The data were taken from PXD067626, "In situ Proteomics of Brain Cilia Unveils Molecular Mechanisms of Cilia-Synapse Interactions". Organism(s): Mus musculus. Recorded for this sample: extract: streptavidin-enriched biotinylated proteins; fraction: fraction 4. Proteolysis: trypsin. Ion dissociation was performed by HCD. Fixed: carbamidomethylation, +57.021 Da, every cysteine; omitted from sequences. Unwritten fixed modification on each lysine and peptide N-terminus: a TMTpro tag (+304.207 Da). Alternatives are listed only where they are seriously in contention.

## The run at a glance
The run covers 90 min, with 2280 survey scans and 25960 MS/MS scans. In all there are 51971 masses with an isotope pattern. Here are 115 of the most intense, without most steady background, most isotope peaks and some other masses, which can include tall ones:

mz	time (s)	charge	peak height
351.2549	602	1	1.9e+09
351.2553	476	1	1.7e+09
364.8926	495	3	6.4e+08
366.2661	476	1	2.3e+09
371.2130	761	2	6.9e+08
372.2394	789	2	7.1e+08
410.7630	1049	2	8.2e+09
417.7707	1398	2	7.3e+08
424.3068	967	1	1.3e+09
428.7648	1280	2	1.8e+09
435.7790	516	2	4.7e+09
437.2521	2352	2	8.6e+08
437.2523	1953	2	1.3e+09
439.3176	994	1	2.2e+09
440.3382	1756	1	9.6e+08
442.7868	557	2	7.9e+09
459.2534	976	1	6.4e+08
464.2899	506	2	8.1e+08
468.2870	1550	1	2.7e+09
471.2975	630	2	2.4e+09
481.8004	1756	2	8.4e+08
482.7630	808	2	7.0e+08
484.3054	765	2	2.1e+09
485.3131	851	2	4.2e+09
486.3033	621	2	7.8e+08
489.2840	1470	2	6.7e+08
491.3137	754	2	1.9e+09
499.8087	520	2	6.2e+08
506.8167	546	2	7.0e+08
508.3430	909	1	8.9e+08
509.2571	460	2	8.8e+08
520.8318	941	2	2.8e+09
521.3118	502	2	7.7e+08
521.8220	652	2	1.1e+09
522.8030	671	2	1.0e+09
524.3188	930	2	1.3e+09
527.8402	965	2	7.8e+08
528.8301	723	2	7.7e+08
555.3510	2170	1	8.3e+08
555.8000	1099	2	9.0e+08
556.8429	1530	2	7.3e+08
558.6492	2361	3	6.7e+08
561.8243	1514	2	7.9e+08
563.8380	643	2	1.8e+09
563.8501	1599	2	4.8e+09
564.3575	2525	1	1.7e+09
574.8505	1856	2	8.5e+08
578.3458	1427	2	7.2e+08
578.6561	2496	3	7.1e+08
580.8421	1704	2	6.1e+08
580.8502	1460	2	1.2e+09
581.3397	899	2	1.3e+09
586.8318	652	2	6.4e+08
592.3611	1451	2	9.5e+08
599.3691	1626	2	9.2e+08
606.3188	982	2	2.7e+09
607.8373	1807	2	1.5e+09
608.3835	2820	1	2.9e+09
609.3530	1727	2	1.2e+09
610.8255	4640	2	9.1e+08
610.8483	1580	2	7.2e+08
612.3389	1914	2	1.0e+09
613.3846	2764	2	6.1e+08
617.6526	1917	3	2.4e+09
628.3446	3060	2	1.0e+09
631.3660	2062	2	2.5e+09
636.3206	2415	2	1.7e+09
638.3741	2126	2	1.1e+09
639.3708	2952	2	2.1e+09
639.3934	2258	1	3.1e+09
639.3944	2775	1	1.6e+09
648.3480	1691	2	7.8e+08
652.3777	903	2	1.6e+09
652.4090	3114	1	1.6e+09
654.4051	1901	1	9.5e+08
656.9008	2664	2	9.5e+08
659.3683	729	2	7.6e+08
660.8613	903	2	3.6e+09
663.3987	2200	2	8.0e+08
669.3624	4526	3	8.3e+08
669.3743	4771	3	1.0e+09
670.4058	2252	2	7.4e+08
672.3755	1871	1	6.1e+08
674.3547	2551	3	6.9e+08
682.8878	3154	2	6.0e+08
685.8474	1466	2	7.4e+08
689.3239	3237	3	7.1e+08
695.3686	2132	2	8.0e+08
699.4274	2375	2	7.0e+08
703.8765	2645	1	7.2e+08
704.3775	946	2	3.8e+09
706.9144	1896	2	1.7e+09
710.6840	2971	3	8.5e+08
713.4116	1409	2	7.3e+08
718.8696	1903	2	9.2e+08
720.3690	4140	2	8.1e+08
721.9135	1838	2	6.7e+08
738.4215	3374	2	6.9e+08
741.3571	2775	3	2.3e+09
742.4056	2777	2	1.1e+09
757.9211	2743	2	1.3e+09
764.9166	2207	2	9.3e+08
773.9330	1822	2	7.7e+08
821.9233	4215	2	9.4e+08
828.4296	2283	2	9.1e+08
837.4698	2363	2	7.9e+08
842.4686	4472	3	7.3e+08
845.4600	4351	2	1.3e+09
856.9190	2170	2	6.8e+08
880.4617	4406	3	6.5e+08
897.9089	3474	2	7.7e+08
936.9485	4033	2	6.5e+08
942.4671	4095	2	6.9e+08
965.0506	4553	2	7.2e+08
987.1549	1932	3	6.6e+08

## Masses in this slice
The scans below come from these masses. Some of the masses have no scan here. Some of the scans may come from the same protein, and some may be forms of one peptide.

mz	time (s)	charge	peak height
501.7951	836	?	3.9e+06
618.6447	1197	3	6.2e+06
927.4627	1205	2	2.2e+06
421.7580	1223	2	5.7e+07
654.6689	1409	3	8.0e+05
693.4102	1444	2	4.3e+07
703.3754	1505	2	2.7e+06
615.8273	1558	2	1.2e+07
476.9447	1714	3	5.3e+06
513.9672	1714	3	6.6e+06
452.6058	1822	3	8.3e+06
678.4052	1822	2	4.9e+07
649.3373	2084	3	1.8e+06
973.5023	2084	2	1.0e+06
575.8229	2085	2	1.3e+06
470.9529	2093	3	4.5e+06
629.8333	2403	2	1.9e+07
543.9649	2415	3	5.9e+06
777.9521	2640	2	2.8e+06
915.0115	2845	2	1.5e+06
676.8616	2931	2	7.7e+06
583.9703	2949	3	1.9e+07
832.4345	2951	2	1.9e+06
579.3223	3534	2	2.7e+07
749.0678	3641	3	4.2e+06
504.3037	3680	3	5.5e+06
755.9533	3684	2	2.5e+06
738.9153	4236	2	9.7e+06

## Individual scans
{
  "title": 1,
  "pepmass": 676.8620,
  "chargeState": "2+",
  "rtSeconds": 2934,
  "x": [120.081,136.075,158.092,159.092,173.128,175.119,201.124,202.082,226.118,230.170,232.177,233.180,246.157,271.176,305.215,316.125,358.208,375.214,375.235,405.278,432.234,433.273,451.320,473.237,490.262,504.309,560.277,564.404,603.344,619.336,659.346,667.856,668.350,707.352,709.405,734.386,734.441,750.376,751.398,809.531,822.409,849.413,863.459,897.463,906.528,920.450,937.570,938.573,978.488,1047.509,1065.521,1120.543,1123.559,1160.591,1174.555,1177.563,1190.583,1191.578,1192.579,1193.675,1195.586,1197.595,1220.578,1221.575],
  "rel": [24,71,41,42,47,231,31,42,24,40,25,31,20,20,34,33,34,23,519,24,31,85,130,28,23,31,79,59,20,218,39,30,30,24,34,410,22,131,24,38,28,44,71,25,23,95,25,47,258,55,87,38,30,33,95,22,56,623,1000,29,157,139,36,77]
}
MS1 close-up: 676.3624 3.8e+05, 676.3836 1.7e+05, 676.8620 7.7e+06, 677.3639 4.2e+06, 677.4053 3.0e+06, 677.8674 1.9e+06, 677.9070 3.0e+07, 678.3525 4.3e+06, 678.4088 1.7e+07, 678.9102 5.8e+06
Annotated peaks:
175.12 y1 +R
375.24 y3 +SL
490.26 y4 +D
603.34 y5 +L
734.39 y6 +M
849.41 y7 +D
920.45 y8 +A
433.27 b1 +Q
504.31 b2 +A
619.34 b3 +D
750.38 b4 +M
863.46 b5 +L
978.49 b6 +D
1065.52 b7 +S
158.09 y1-NH3
271.18 y2-NH3
358.21 y3-NH3
473.24 y4-NH3
1047.51 b7-H2O
1160.59 b8-H2O
405.28 a1
667.86 precursor-H2O^2
668.35 precursor-NH3^2
173.13 SL-CO internal
201.12 SL internal
305.22 cleaved tag
Sequence: QADMLDSLR (firm)
Source protein: Transformation/transcription domain-associated protein (Trrap, Q80YV3)

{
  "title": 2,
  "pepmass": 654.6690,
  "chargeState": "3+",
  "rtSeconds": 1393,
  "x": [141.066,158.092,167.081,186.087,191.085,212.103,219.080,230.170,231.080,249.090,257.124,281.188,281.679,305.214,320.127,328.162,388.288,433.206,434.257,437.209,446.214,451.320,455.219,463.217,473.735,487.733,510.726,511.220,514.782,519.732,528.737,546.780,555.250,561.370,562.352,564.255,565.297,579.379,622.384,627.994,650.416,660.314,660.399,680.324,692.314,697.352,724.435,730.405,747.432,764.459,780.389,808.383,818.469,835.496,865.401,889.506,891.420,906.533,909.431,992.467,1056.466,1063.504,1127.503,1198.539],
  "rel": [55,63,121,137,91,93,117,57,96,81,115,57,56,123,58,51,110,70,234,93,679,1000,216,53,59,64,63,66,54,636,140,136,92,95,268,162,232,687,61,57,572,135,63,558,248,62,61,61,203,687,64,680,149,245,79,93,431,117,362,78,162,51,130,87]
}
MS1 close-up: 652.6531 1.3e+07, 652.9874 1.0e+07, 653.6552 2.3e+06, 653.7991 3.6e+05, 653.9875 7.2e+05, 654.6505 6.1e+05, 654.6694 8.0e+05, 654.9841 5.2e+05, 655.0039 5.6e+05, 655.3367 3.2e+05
Annotated peaks:
451.32 y1 +K
579.38 y2 +Q
650.42 y3 +A
764.46 y4 +N
835.50 y5 +A
906.53 y6 +A
434.26 b1 +E
565.30 b2 +M
680.32 b3 +D
808.38 b4 +Q
909.43 b5 +T
1056.47 b6 +M(+15.99)
1127.50 b7 +A
1198.54 b8 +A
561.37 y2-H2O
562.35 y2-NH3
281.68 y2-NH3^2
747.43 y4-NH3
818.47 y5-NH3
889.51 y6-NH3
891.42 b5-H2O
992.47 b6-CH4SO
1063.50 b7-CH4SO
780.39 a4
158.09 AN-CO internal
186.09 AN internal
191.09 M(+15.99)A-CO internal
219.08 M(+15.99)A internal
231.08 TM(+15.99)-H2O internal
249.09 TM(+15.99) internal
257.12 AAN internal
320.13 TM(+15.99)A internal
328.16 AANA internal
305.21 cleaved tag
Sequence: EMDQTM(+15.99)AANAQK (firm)
Source protein: UMP-CMP kinase (Cmpk1, Q9DBP5)

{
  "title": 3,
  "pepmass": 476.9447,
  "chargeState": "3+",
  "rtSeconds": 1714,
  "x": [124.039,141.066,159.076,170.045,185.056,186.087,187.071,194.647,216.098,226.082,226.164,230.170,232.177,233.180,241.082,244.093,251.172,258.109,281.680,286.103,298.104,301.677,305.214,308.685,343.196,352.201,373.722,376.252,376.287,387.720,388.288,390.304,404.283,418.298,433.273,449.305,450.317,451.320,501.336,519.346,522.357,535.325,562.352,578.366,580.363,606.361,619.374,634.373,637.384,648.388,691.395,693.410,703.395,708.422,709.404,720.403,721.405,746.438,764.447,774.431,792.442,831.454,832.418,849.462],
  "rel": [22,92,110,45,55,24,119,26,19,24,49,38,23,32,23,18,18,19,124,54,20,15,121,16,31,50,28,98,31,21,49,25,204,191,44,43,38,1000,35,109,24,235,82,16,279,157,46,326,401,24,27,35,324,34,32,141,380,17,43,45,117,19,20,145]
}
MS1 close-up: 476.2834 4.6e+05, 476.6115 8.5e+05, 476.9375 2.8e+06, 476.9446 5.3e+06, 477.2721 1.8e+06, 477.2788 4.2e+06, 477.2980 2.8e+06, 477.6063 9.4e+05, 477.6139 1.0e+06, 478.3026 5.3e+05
Annotated peaks:
451.32 y1 +K
226.16 y1^2
580.36 y2 +E
637.38 y3 +G
708.42 y4 +A
418.30 b1 +L
519.35 b2 +T
634.37 b3 +D
721.41 b4 +S
792.44 b5 +A
849.46 b6 +G
562.35 y2-H2O
281.68 y2-H2O^2
619.37 y3-H2O
691.40 y4-NH3
501.34 b2-H2O
703.40 b4-H2O
774.43 b5-H2O
831.45 b6-H2O
390.30 a1
693.41 a4
764.45 a5
141.07 SA-H2O internal
159.08 SA internal
187.07 GE internal
216.10 SAG internal
258.11 AGE internal
305.21 cleaved tag
Sequence: LTDSAGEK (firm)
Source protein: UBX domain-containing protein 6 (Ubxn6, Q99PL6)

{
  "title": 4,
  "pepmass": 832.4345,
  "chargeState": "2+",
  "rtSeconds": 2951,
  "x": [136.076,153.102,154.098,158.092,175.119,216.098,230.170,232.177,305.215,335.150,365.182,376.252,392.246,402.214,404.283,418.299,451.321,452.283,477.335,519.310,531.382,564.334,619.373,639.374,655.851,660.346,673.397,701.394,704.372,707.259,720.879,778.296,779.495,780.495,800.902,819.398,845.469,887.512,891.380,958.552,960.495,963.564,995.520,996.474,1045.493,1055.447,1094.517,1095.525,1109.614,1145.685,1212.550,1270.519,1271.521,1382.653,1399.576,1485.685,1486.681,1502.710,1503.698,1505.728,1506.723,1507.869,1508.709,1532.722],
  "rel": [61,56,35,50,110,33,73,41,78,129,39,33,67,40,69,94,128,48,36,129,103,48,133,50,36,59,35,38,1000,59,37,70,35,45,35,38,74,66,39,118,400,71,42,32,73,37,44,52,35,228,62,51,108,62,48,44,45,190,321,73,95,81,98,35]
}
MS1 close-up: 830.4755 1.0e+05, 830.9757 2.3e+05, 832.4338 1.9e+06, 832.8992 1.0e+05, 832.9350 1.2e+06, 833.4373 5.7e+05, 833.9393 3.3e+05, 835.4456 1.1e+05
Annotated peaks:
175.12 y1 +R
704.37 y6
819.40 y7 +D
1045.49 y9 +PE
392.25 b1 +S
619.37 b3 +LN
845.47 b5 +PE
960.50 b6 +D
158.09 y1-NH3
402.21 y3-NH3
477.34 a2
305.22 cleaved tag
Sequence: SLNPEDPSTPFR (good)
Source protein: Plexin-B1 (Plxnb1, Q8CJH3)

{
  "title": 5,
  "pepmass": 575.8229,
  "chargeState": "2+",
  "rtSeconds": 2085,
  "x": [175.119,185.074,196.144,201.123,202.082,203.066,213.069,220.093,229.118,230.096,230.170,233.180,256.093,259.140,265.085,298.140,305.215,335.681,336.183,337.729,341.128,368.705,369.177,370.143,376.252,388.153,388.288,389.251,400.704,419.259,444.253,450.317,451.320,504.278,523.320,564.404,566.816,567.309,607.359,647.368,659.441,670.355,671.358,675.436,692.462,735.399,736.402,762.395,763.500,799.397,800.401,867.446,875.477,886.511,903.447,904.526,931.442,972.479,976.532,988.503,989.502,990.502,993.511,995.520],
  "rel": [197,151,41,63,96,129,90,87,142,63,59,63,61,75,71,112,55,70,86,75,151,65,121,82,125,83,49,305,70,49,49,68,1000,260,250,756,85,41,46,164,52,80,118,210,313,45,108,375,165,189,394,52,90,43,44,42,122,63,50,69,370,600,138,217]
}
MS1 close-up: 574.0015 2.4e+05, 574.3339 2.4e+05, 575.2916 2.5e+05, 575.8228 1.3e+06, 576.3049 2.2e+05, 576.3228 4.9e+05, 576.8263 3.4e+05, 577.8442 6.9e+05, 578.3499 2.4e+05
Annotated peaks:
175.12 y1 +R
389.25 y3 +LT
504.28 y4 +D
419.26 b1 +N
647.37 b3 +LD
762.40 b4 +D
875.48 b5 +L
976.53 b6 +T
259.14 y2-NH3
566.82 precursor-H2O^2
567.31 precursor-NH3^2
305.22 cleaved tag
Sequence: NLDDLTR (good)
Source protein: Guanylate cyclase soluble subunit beta-1 (Gucy1b1, O54865)

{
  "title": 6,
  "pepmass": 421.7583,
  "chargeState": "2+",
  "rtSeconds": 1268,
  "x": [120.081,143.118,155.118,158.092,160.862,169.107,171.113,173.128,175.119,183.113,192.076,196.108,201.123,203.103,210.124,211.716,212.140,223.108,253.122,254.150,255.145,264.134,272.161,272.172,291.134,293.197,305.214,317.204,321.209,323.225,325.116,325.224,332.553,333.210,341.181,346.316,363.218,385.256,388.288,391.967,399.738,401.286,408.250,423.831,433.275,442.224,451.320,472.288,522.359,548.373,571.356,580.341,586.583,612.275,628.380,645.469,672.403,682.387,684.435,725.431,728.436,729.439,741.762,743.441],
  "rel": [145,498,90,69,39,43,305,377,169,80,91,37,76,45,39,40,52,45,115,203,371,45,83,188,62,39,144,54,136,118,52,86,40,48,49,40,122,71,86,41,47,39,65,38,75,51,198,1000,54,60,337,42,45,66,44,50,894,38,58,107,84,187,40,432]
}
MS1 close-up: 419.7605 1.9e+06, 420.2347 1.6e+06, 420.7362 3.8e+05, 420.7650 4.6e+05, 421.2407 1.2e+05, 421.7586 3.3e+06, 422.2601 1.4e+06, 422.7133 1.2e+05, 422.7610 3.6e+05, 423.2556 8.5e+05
Annotated peaks: no ion series assigned
Sequence: unidentified

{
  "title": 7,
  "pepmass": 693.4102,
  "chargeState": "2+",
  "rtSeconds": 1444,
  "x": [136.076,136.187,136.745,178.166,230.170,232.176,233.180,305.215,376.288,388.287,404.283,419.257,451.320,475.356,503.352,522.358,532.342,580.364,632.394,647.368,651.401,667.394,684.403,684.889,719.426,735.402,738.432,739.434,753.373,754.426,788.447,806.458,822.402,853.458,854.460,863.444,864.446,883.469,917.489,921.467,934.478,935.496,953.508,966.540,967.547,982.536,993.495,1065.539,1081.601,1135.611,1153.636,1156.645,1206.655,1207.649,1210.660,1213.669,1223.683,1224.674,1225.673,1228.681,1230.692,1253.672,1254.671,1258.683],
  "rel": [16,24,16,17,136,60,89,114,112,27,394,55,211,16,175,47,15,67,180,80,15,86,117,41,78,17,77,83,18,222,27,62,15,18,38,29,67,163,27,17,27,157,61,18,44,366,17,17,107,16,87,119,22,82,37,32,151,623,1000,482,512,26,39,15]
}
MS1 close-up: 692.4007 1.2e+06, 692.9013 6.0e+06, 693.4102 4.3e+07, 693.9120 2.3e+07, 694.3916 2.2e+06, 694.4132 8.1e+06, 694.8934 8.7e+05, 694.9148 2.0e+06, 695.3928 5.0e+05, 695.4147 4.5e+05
Annotated peaks:
451.32 y1 +K
580.36 y2 +E
667.39 y3 +S
754.43 y4 +S
883.47 y5 +E
982.54 y6 +V
404.28 b1 +V
503.35 b2 +V
632.39 b3 +E
719.43 b4 +S
806.46 b5 +S
935.50 b6 +E
788.45 b5-H2O
917.49 b6-H2O
376.29 a1
475.36 a2
684.40 precursor-H2O^2
305.22 cleaved tag
Sequence: VVESSEK (firm)
Source protein: 14-3-3 protein gamma (Ywhag, P61982)

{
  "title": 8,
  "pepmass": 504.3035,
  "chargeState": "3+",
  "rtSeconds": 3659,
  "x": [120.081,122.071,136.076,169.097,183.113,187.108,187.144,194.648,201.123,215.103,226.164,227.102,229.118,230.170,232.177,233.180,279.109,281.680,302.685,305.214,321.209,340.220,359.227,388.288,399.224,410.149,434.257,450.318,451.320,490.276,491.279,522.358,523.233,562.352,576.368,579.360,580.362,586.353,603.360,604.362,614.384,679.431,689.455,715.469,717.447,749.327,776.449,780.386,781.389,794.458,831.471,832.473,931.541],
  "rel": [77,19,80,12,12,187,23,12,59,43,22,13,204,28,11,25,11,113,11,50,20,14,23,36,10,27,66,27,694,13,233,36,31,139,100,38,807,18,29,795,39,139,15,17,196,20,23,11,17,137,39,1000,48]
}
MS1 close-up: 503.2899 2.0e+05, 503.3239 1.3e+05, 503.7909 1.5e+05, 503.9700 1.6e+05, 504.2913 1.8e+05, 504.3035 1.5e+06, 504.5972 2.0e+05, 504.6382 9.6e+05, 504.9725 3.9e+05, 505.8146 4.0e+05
Annotated peaks:
451.32 y1 +K
226.16 y1^2
580.36 y2 +E
679.43 y3 +V
340.22 y3^2
794.46 y4 +D
434.26 b1 +E
491.28 b2 +G
604.36 b3 +L
717.45 b4 +L
832.47 b5 +D
931.54 b6 +V
562.35 y2-H2O
281.68 y2-H2O^2
776.45 y4-H2O
586.35 b3-H2O
576.37 a3
689.46 a4
187.11 DV-CO internal
201.12 LD-CO internal
215.10 DV internal
229.12 LD internal
399.22 GLLD internal
305.21 cleaved tag
Sequence: EGLLDVEK (firm)
Source protein: Guanylate cyclase soluble subunit beta-1 (Gucy1b1, O54865)

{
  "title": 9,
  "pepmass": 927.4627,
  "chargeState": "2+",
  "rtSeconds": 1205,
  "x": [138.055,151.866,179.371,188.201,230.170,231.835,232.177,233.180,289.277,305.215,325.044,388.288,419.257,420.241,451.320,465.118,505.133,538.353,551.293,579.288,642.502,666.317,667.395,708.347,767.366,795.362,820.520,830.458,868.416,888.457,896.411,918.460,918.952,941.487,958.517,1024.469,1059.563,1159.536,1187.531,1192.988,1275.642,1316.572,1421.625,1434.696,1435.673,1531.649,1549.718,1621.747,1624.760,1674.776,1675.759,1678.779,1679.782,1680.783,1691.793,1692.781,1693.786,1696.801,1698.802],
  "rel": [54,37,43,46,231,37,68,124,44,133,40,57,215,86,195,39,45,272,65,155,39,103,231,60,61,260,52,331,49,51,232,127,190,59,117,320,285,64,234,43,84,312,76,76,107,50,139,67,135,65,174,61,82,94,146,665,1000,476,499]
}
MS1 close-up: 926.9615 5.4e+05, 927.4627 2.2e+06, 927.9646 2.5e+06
Annotated peaks:
451.32 y1 +K
538.35 y2 +S
667.40 y3 +E
830.46 y4 +Y
958.52 y5 +Q
1059.56 y6 +T
1275.64 y8 +SE
1435.67 y9 +C
419.26 b1 +N
579.29 b2 +C
666.32 b3 +S
795.36 b4 +E
896.41 b5 +T
1024.47 b6 +Q
1187.53 b7 +Y
1316.57 b8 +E
941.49 y5-NH3
551.29 a2
767.37 a4
868.42 a5
1159.54 a7
918.46 precursor-H2O^2
918.95 precursor-NH3^2
305.22 cleaved tag
Sequence: NCSETQYESK (firm)
Source protein: 14-3-3 protein gamma (Ywhag, P61982)

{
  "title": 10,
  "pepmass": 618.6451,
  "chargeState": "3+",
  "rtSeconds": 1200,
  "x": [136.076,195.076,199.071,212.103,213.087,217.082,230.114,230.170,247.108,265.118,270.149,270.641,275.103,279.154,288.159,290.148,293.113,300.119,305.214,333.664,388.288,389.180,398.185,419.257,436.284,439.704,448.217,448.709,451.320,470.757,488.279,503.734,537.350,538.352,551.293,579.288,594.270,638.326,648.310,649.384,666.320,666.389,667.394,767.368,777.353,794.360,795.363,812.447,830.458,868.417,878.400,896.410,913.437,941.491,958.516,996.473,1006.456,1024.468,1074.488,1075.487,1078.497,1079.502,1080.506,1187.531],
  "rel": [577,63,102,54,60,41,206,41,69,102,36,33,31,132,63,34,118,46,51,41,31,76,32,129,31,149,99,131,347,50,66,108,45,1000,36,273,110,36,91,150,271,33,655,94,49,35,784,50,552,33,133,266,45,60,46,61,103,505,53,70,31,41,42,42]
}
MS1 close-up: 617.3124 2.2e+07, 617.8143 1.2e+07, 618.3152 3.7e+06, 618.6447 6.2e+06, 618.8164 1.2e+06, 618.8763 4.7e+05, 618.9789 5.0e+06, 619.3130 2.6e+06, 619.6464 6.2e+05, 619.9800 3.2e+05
Same neutral mass as scan 9, in a different charge state and at about the same time. The peaks in common include scan 9's b5, b6, b7, y1, y2, y3, y4 and y5.
Annotated peaks:
451.32 y1 +K
538.35 y2 +S
667.39 y3 +E
830.46 y4 +Y
958.52 y5 +Q
638.33 y8^2 +SET
419.26 b1 +N
579.29 b2 +C
666.32 b3 +S
795.36 b4 +E
896.41 b5 +T
1024.47 b6 +Q
1187.53 b7 +Y
649.38 y3-H2O
812.45 y4-H2O
941.49 y5-NH3
470.76 y5-H2O^2
648.31 b3-H2O
777.35 b4-H2O
878.40 b5-H2O
1006.46 b6-H2O
551.29 a2
767.37 a4
868.42 a5
996.47 a6
199.07 SE-H2O internal
212.10 TQ-H2O internal
217.08 SE internal
230.11 TQ internal
265.12 YE-CO internal
275.10 YE-H2O internal
293.11 YE internal
136.08 imm. Y
305.21 cleaved tag
Sequence: NCSETQYESK (firm)
Source protein: 14-3-3 protein gamma (Ywhag, P61982)

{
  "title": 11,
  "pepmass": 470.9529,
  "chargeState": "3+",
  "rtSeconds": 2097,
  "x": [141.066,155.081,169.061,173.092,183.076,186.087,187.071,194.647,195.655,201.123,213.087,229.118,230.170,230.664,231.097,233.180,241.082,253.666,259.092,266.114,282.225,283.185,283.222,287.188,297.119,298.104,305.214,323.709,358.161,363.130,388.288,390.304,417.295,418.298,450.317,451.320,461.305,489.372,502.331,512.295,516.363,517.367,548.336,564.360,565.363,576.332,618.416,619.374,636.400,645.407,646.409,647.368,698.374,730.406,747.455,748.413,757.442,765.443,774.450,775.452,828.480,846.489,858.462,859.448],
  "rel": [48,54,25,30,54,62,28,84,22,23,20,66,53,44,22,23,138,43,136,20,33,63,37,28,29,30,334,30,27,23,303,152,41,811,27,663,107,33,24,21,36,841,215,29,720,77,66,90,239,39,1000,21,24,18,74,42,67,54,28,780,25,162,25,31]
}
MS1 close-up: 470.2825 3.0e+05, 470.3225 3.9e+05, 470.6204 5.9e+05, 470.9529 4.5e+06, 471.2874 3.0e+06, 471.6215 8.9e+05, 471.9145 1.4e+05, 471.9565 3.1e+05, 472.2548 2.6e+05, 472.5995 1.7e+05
Annotated peaks:
451.32 y1 +K
565.36 y2 +N
283.19 y2^2
636.40 y3 +A
765.44 y4 +E
418.30 b1 +I
517.37 b2 +V
646.41 b3 +E
775.45 b4 +E
846.49 b5 +A
548.34 y2-NH3
619.37 y3-NH3
748.41 y4-NH3
757.44 b4-H2O
828.48 b5-H2O
390.30 a1
489.37 a2
618.42 a3
747.46 a4
186.09 AN internal
201.12 VE-CO internal
229.12 VE internal
231.10 EE-CO internal
241.08 EE-H2O internal
259.09 EE internal
358.16 VEE internal
305.21 cleaved tag
Sequence: IVEEANK (firm)
Source protein: Heme oxygenase 2 (Hmox2, O70252)

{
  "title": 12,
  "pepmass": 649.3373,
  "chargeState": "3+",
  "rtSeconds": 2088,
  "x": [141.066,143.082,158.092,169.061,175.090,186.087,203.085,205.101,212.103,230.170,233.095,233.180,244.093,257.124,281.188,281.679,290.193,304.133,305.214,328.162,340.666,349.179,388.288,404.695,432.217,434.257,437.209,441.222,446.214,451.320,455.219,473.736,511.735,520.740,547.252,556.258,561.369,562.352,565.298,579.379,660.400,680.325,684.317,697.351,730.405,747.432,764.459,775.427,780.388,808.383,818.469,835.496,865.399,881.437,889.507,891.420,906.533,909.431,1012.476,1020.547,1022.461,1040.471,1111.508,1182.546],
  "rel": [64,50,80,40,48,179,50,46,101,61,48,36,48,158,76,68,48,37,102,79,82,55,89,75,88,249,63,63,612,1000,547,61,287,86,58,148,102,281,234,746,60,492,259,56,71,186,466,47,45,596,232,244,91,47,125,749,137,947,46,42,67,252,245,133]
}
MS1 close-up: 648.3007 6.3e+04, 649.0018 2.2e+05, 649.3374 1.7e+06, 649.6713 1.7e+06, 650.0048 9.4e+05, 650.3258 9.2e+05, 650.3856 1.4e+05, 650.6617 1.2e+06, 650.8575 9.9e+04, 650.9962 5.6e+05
Relative to scan 2, this peptide measures about 16.00 Da lighter. The peaks in common include scan 2's b3, b4, b5, y1, y2, y4, y5 and y6. Shifted by that mass: that scan's b6 to 1040.47, b7 to 1111.51, b8 to 1182.55.
Annotated peaks:
451.32 y1 +K
579.38 y2 +Q
290.19 y2^2
764.46 y4 +NA
835.50 y5 +A
906.53 y6 +A
434.26 b1 +E
565.30 b2 +M
680.33 b3 +D
808.38 b4 +Q
909.43 b5 +T
1040.47 b6 +M
1111.51 b7 +A
1182.55 b8 +A
561.37 y2-H2O
562.35 y2-NH3
281.68 y2-NH3^2
747.43 y4-NH3
818.47 y5-NH3
889.51 y6-NH3
1020.55 y7-NH3
891.42 b5-H2O
1022.46 b6-H2O
780.39 a4
881.44 a5
1012.48 a6
143.08 AA internal
158.09 AN-CO internal
175.09 MA-CO internal
186.09 AN internal
203.09 MA internal
205.10 TM-CO internal
233.10 TM internal
244.09 DQ internal
257.12 AAN internal
304.13 TMA internal
328.16 AANA internal
305.21 cleaved tag
Sequence: EMDQTMAANAQK (firm)
Source protein: UMP-CMP kinase (Cmpk1, Q9DBP5)

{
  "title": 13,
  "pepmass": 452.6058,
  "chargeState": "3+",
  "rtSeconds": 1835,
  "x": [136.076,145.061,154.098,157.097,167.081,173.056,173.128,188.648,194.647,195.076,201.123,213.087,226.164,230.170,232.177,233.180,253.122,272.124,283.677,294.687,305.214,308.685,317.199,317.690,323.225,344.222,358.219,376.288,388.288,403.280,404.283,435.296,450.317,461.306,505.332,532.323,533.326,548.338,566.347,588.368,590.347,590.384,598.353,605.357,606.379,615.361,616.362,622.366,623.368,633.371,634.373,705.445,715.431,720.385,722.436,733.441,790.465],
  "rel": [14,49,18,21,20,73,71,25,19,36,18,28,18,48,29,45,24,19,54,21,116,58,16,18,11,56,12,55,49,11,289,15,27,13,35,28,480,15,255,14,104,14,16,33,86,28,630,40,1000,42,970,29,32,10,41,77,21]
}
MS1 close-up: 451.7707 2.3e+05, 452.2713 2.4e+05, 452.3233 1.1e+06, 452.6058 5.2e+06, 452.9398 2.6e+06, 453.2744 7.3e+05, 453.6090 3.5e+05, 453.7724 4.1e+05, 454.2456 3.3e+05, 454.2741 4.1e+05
Annotated peaks:
226.16 y1^2 +K
566.35 y2 +D
283.68 y2^2
623.37 y3 +G
722.44 y4 +V
404.28 b1 +V
533.33 b2 +E
634.37 b3 +T
733.44 b4 +V
790.47 b5 +G
548.34 y2-H2O
605.36 y3-H2O
616.36 b3-H2O
715.43 b4-H2O
376.29 a1
505.33 a2
606.38 a3
705.45 a4
145.06 GD-CO internal
157.10 VG internal
173.06 GD internal
173.13 TV-CO internal
201.12 TV internal
272.12 VGD internal
305.21 cleaved tag
Sequence: VETVGDK (firm)
Source protein: Guanylate cyclase soluble subunit beta-1 (Gucy1b1, O54865)

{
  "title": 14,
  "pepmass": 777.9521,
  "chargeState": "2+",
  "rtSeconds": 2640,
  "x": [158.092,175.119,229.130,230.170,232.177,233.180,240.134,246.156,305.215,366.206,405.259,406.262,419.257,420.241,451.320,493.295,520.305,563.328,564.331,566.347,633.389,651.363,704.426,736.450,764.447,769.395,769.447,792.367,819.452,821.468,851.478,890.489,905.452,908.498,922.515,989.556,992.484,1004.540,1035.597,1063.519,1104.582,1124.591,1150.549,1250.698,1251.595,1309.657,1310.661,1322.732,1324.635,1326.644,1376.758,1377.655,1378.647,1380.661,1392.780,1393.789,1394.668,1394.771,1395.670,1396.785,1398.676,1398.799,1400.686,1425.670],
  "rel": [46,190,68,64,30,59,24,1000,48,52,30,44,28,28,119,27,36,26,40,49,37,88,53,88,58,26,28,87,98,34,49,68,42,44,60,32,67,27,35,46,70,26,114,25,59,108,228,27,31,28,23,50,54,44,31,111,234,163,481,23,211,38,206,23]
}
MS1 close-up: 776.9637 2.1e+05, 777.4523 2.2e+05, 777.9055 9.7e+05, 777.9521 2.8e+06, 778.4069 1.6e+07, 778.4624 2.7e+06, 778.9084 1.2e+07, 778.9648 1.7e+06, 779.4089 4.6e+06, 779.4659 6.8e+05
Annotated peaks:
451.32 y1 +K
566.35 y2 +D
736.45 y4 +AV
851.48 y5 +D
922.52 y6 +A
1035.60 y7 +L
419.26 b1 +N
520.31 b2 +T
633.39 b3 +L
704.43 b4 +A
819.45 b5 +D
890.49 b6 +A
989.56 b7 +V
1104.58 b8 +D
305.22 cleaved tag
Sequence: NTLADAVDK (firm)
Source protein: Transformation/transcription domain-associated protein (Trrap, Q80YV3)

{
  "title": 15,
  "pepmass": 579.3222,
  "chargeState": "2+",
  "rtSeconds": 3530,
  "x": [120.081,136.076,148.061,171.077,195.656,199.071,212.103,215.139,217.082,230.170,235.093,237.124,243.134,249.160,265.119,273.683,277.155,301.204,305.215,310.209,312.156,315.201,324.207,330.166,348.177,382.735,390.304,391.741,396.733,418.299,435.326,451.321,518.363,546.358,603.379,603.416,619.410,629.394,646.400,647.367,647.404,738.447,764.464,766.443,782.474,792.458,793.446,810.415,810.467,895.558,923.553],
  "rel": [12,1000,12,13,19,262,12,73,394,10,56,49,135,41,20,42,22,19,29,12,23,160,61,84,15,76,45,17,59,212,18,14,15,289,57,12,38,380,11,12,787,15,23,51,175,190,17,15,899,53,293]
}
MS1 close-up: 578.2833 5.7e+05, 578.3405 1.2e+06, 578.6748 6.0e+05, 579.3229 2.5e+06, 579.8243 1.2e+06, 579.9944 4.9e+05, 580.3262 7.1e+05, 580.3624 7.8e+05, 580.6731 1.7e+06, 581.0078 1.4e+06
Annotated peaks:
235.09 y2 +ES
348.18 y3 +L
418.30 b1 +I
546.36 b2 +Q
647.40 b3 +T
810.47 b4 +Y
923.55 b5 +L
217.08 y2-H2O
330.17 y3-H2O
629.39 b3-H2O
792.46 b4-H2O
793.45 b4-NH3
390.30 a1
518.36 a2
619.41 a3
782.47 a4
895.56 a5
215.14 LE-CO internal
237.12 TY-CO internal
243.13 LE internal
249.16 YL-CO internal
265.12 TY internal
277.16 YL internal
136.08 imm. Y
305.22 cleaved tag
Sequence: IQTYLES (good)
Source protein: UMP-CMP kinase (Cmpk1, Q9DBP5)

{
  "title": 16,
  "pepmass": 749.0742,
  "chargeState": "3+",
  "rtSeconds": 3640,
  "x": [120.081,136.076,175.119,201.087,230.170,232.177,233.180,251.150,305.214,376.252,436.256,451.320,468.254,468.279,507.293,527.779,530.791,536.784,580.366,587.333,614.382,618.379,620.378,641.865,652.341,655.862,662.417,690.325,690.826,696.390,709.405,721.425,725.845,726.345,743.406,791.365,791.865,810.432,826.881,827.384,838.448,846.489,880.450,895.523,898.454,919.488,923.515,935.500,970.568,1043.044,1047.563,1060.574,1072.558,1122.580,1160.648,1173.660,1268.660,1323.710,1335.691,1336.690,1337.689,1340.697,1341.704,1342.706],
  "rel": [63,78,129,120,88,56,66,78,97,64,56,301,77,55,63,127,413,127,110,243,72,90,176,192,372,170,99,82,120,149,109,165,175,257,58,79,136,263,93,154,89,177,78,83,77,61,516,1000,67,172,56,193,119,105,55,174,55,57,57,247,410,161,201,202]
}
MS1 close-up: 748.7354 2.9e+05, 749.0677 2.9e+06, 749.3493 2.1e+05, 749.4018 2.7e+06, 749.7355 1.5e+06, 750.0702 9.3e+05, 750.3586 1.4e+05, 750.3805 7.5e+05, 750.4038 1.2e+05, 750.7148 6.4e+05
Annotated peaks:
451.32 y1 +K
580.37 y2 +E
709.41 y3 +E
838.45 y4 +E
935.50 y5 +P
468.25 y5^2
1072.56 y6 +H
536.78 y6^2
468.28 b1 +Y
696.39 b3 +LD
810.43 b4 +N
923.52 b5 +I
1060.57 b6 +H
530.79 b6^2
1173.66 b7 +L
587.33 b7^2
655.86 b8^2 +H
527.78 y6-H2O^2
895.52 a5
743.41 precursor-NH3^3
251.15 IH internal
136.08 imm. Y
305.21 cleaved tag
Sequence: YLDNIHLHPEEEK (firm)
Source protein: UBX domain-containing protein 6 (Ubxn6, Q99PL6)

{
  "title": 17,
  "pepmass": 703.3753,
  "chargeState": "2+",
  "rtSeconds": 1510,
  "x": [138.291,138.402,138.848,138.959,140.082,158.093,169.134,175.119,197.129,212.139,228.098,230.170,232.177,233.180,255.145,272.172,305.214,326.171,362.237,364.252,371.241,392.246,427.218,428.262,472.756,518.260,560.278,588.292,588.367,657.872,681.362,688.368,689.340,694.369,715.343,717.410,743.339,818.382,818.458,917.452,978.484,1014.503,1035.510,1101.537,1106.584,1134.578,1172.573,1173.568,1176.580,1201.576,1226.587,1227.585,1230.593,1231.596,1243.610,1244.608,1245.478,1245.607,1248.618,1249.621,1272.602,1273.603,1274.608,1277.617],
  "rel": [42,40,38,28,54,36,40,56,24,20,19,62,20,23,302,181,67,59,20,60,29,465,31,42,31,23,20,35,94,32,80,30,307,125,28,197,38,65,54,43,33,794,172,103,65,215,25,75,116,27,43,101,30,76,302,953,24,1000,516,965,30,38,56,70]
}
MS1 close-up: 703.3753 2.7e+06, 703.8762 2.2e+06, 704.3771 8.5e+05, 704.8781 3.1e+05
Annotated peaks:
175.12 y1 +R
272.17 y2 +P
371.24 y3 +V
428.26 y4 +G
588.29 y5 +C
689.34 y6 +T
818.38 y7 +E
917.45 y8 +V
1014.50 y9 +P
392.25 b1 +S
588.37 b3 +PV
717.41 b4 +E
818.46 b5 +T
978.48 b6 +C
1035.51 b7 +G
1134.58 b8 +V
158.09 y1-NH3
255.15 y2-NH3
364.25 a1
1106.58 a8
694.37 precursor-H2O^2
326.17 PVE internal
427.22 PVET internal
305.21 cleaved tag
Sequence: SPVETCGVPR (firm)
Source protein: GRB2-associated-binding protein 1 (Gab1, Q9QYY0)

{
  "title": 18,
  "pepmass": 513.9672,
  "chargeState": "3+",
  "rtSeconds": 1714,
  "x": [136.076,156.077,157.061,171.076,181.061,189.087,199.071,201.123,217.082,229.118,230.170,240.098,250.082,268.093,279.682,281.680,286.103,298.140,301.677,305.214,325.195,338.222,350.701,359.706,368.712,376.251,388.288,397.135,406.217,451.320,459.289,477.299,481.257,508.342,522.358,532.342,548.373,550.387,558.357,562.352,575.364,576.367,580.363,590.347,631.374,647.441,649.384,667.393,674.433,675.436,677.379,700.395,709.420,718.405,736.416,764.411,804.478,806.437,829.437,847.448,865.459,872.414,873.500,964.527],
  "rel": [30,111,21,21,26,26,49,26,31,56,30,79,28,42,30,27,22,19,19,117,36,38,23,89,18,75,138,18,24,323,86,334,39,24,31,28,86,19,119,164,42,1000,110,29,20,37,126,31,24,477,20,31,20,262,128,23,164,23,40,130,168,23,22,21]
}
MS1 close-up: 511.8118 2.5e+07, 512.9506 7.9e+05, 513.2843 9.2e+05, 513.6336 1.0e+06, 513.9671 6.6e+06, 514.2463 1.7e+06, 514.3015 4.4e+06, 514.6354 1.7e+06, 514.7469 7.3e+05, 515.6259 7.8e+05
Annotated peaks: no ion series assigned
Sequence: unidentified

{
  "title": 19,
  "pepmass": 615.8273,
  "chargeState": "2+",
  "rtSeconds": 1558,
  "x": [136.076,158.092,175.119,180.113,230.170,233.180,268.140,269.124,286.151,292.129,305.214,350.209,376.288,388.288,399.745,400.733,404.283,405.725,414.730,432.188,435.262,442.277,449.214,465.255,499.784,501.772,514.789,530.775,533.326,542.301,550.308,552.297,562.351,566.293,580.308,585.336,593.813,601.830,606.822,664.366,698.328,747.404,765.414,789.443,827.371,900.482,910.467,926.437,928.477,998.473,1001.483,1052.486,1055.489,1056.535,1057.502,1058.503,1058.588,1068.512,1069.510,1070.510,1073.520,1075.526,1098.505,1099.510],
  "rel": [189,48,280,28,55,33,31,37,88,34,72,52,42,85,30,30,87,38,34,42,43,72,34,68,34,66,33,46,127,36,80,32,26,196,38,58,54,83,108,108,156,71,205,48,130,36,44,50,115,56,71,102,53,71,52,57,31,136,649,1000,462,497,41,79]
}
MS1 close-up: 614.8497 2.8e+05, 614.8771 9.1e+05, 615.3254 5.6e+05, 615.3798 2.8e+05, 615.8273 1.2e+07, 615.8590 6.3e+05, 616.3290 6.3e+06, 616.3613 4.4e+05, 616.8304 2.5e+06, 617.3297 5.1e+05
Annotated peaks:
175.12 y1 +R
698.33 y5
827.37 y6 +E
404.28 b1 +V
533.33 b2 +E
664.37 b3 +M
765.41 b4 +T
928.48 b5 +Y
1056.54 b6 +Q
158.09 y1-NH3
286.15 y2-NH3
449.21 y3-NH3
747.40 b4-H2O
910.47 b5-H2O
376.29 a1
900.48 a5
606.82 precursor-H2O^2
136.08 imm. Y
305.21 cleaved tag
Sequence: VEMTYQR (firm)
Source protein: UMP-CMP kinase 2, mitochondrial (Cmpk2, Q3U5Q7)

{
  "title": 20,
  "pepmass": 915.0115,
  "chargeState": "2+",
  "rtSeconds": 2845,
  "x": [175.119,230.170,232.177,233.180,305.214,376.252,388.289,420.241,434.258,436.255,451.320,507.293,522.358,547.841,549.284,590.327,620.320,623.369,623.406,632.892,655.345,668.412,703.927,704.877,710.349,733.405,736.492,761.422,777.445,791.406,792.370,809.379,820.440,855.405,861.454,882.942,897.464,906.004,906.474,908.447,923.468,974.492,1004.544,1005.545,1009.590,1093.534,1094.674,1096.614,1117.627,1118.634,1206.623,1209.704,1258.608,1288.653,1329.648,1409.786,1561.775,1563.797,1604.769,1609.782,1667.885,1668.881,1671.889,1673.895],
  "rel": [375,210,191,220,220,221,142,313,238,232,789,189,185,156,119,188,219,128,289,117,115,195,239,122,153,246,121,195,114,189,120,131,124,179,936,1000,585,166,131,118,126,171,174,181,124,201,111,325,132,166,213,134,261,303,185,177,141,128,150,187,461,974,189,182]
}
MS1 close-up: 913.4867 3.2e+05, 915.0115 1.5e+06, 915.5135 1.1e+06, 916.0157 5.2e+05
Annotated peaks:
451.32 y1 +K
522.36 y2 +A
623.41 y3 +T
736.49 y4 +L
1009.59 y7 +GSE
1096.61 y8 +S
1209.70 y9 +L
1409.79 y11 +EA
420.24 b1 +D
549.28 b2 +E
620.32 b3 +A
733.41 b4 +L
820.44 b5 +S
1093.53 b8 +GSE
1206.62 b9 +L
906.00 precursor-H2O^2
305.21 cleaved tag
Sequence: DEALSGSELTAK (firm)
Source protein: Transformation/transcription domain-associated protein (Trrap, Q80YV3)

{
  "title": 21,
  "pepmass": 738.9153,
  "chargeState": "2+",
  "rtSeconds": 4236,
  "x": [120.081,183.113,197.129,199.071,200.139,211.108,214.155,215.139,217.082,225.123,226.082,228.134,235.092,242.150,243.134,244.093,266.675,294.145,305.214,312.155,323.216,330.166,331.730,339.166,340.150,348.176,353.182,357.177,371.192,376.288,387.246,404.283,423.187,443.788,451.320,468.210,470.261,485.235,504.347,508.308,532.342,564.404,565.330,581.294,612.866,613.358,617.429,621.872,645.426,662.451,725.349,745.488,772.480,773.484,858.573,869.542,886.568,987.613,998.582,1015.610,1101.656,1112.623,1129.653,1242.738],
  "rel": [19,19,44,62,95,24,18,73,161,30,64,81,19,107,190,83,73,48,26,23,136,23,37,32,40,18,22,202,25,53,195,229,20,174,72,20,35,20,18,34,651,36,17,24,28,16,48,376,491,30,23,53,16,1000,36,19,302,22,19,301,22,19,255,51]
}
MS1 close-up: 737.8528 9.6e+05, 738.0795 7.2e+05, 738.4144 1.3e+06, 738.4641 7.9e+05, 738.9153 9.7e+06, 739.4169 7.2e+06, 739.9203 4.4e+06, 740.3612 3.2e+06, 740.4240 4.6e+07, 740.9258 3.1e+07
Annotated peaks:
235.09 y2 +ES
348.18 y3 +L
404.28 b1 +V
532.34 b2 +Q
645.43 b3 +I
773.48 b4 +Q
886.57 b5 +L
1015.61 b6 +E
1129.65 b7 +N
1242.74 b8 +L
217.08 y2-H2O
330.17 y3-H2O
869.54 b5-NH3
998.58 b6-NH3
1112.62 b7-NH3
376.29 a1
504.35 a2
617.43 a3
745.49 a4
858.57 a5
987.61 a6
1101.66 a7
200.14 NL-CO internal
214.16 QI-CO internal
215.14 LE-CO internal
225.12 LE-H2O internal
226.08 EN-H2O internal
228.13 NL internal
242.15 QI internal
243.13 LE internal
244.09 EN internal
339.17 LEN-H2O internal
353.18 QLE-H2O internal
357.18 LEN internal
371.19 QLE internal
470.26 LENL internal
485.24 QLEN internal
305.21 cleaved tag
Sequence: VQIQLENLES (firm)
Source protein: Plexin-B1 (Plxnb1, Q8CJH3)

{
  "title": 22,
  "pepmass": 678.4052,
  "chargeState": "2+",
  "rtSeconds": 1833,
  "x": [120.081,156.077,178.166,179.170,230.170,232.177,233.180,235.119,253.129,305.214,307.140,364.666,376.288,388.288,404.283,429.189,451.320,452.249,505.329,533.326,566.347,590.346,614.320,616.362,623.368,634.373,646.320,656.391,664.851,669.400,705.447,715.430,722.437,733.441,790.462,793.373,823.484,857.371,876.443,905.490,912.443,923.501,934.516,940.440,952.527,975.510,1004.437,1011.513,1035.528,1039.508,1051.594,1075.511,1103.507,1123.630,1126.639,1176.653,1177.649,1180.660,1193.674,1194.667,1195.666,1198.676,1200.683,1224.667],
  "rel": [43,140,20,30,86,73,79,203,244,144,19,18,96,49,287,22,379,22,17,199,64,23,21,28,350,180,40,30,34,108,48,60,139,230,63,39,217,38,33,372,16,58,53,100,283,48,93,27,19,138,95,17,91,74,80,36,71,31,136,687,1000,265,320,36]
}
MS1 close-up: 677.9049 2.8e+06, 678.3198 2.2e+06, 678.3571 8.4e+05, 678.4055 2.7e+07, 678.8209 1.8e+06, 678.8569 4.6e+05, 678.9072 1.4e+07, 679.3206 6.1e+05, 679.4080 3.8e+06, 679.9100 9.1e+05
The same neutral mass as scan 13, at another charge and at about the same time. The peaks in common include that scan's b1, b2, b3, b4, b5, y2, y3 and y4.
Annotated peaks:
451.32 y1 +K
566.35 y2 +D
623.37 y3 +G
722.44 y4 +V
823.48 y5 +T
952.53 y6 +E
404.28 b1 +V
533.33 b2 +E
634.37 b3 +T
733.44 b4 +V
790.46 b5 +G
905.49 b6 +D
934.52 y6-H2O
616.36 b3-H2O
715.43 b4-H2O
376.29 a1
505.33 a2
705.45 a4
669.40 precursor-H2O^2
305.21 cleaved tag
Sequence: VETVGDK (firm)
Source protein: Guanylate cyclase soluble subunit beta-1 (Gucy1b1, O54865)

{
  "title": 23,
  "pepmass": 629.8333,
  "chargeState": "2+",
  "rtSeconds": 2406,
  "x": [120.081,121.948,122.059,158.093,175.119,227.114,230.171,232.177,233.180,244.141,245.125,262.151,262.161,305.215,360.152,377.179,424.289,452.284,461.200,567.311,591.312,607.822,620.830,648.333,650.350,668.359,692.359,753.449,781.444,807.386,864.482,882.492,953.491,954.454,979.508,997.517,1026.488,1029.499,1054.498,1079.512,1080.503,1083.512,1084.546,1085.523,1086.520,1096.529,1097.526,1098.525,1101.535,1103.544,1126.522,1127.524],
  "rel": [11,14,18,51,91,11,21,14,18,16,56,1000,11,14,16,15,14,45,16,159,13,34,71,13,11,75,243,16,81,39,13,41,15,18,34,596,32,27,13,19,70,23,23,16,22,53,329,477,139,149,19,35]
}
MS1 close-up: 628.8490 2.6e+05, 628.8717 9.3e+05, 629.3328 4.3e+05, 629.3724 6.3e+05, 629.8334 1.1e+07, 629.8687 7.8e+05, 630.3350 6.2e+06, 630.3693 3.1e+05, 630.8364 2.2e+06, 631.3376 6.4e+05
Annotated peaks:
175.12 y1 +R
262.15 y2 +S
377.18 y3 +D
591.31 y5 +LT
692.36 y6 +T
807.39 y7 +D
452.28 b1 +F
567.31 b2 +D
668.36 b3 +T
781.44 b4 +L
882.49 b5 +T
997.52 b6 +D
1084.55 b7 +S
158.09 y1-NH3
244.14 y2-H2O
245.13 y2-NH3
360.15 y3-NH3
461.20 y4-NH3
650.35 b3-H2O
864.48 b5-H2O
979.51 b6-H2O
424.29 a1
753.45 a4
620.83 precursor-H2O^2
120.08 imm. F
305.22 cleaved tag
Sequence: FDTLTDSR (firm)
Source protein: Guanylate cyclase soluble subunit beta-1 (Gucy1b1, O54865)

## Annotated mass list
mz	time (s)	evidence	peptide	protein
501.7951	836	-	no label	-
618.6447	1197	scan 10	NCSETQYESK	Ywhag
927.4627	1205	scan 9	NCSETQYESK	Ywhag
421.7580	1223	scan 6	no label	-
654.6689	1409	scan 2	EMDQTM(+15.99)AANAQK	Cmpk1
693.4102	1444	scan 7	VVESSEK	Ywhag
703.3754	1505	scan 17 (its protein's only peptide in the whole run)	SPVETCGVPR	Gab1 (rests on one peptide)
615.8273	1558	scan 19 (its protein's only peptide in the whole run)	VEMTYQR	Cmpk2 (rests on one peptide)
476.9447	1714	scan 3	LTDSAGEK	Ubxn6
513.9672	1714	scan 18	no label	-
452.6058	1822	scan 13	VETVGDK	Gucy1b1
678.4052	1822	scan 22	VETVGDK	Gucy1b1
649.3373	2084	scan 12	EMDQTMAANAQK	Cmpk1
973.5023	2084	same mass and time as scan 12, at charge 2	EMDQTMAANAQK	Cmpk1
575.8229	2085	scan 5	NLDDLTR	Gucy1b1
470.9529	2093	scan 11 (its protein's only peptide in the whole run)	IVEEANK	Hmox2 (rests on one peptide)
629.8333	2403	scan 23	FDTLTDSR	Gucy1b1
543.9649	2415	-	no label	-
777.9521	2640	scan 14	NTLADAVDK	Trrap
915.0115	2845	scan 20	DEALSGSELTAK	Trrap
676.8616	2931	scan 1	QADMLDSLR	Trrap
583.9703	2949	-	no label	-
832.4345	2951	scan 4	SLNPEDPSTPFR	Plxnb1
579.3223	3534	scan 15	IQTYLES	Cmpk1
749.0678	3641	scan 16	YLDNIHLHPEEEK	Ubxn6
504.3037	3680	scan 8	EGLLDVEK	Gucy1b1
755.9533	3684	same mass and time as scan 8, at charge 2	EGLLDVEK	Gucy1b1
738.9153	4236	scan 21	VQIQLENLES	Plxnb1

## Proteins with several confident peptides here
- Scans 1, 14 and 20: 3 peptides of Transformation/transcription domain-associated protein (Trrap, Q80YV3). These scans cover residues 521-529, 1126-1137 and 1901-1909 of its 2565 residues.
- Scans 2, 12 and 15: 2 peptides of UMP-CMP kinase (Cmpk1, Q9DBP5). These scans cover residues 75-86 and 152-158 of its 196 residues.
- Scans 3 and 16: 2 peptides of UBX domain-containing protein 6 (Ubxn6, Q99PL6). These scans cover residues 23-30 and 181-193 of its 442 residues.
- Scans 4 and 21: 2 peptides of Plexin-B1 (Plxnb1, Q8CJH3). These scans cover residues 1366-1377 and 1509-1518 of its 2119 residues.
- Scans 5, 8, 13, 22 and 23: 4 peptides of Guanylate cyclase soluble subunit beta-1 (Gucy1b1, O54865). These scans cover residues 282-289, 329-335, 457-464 and 472-478 of its 620 residues.
- Scans 7, 9 and 10: 2 peptides of 14-3-3 protein gamma (Ywhag, P61982). These scans cover residues 111-120 and 146-152 of its 247 residues.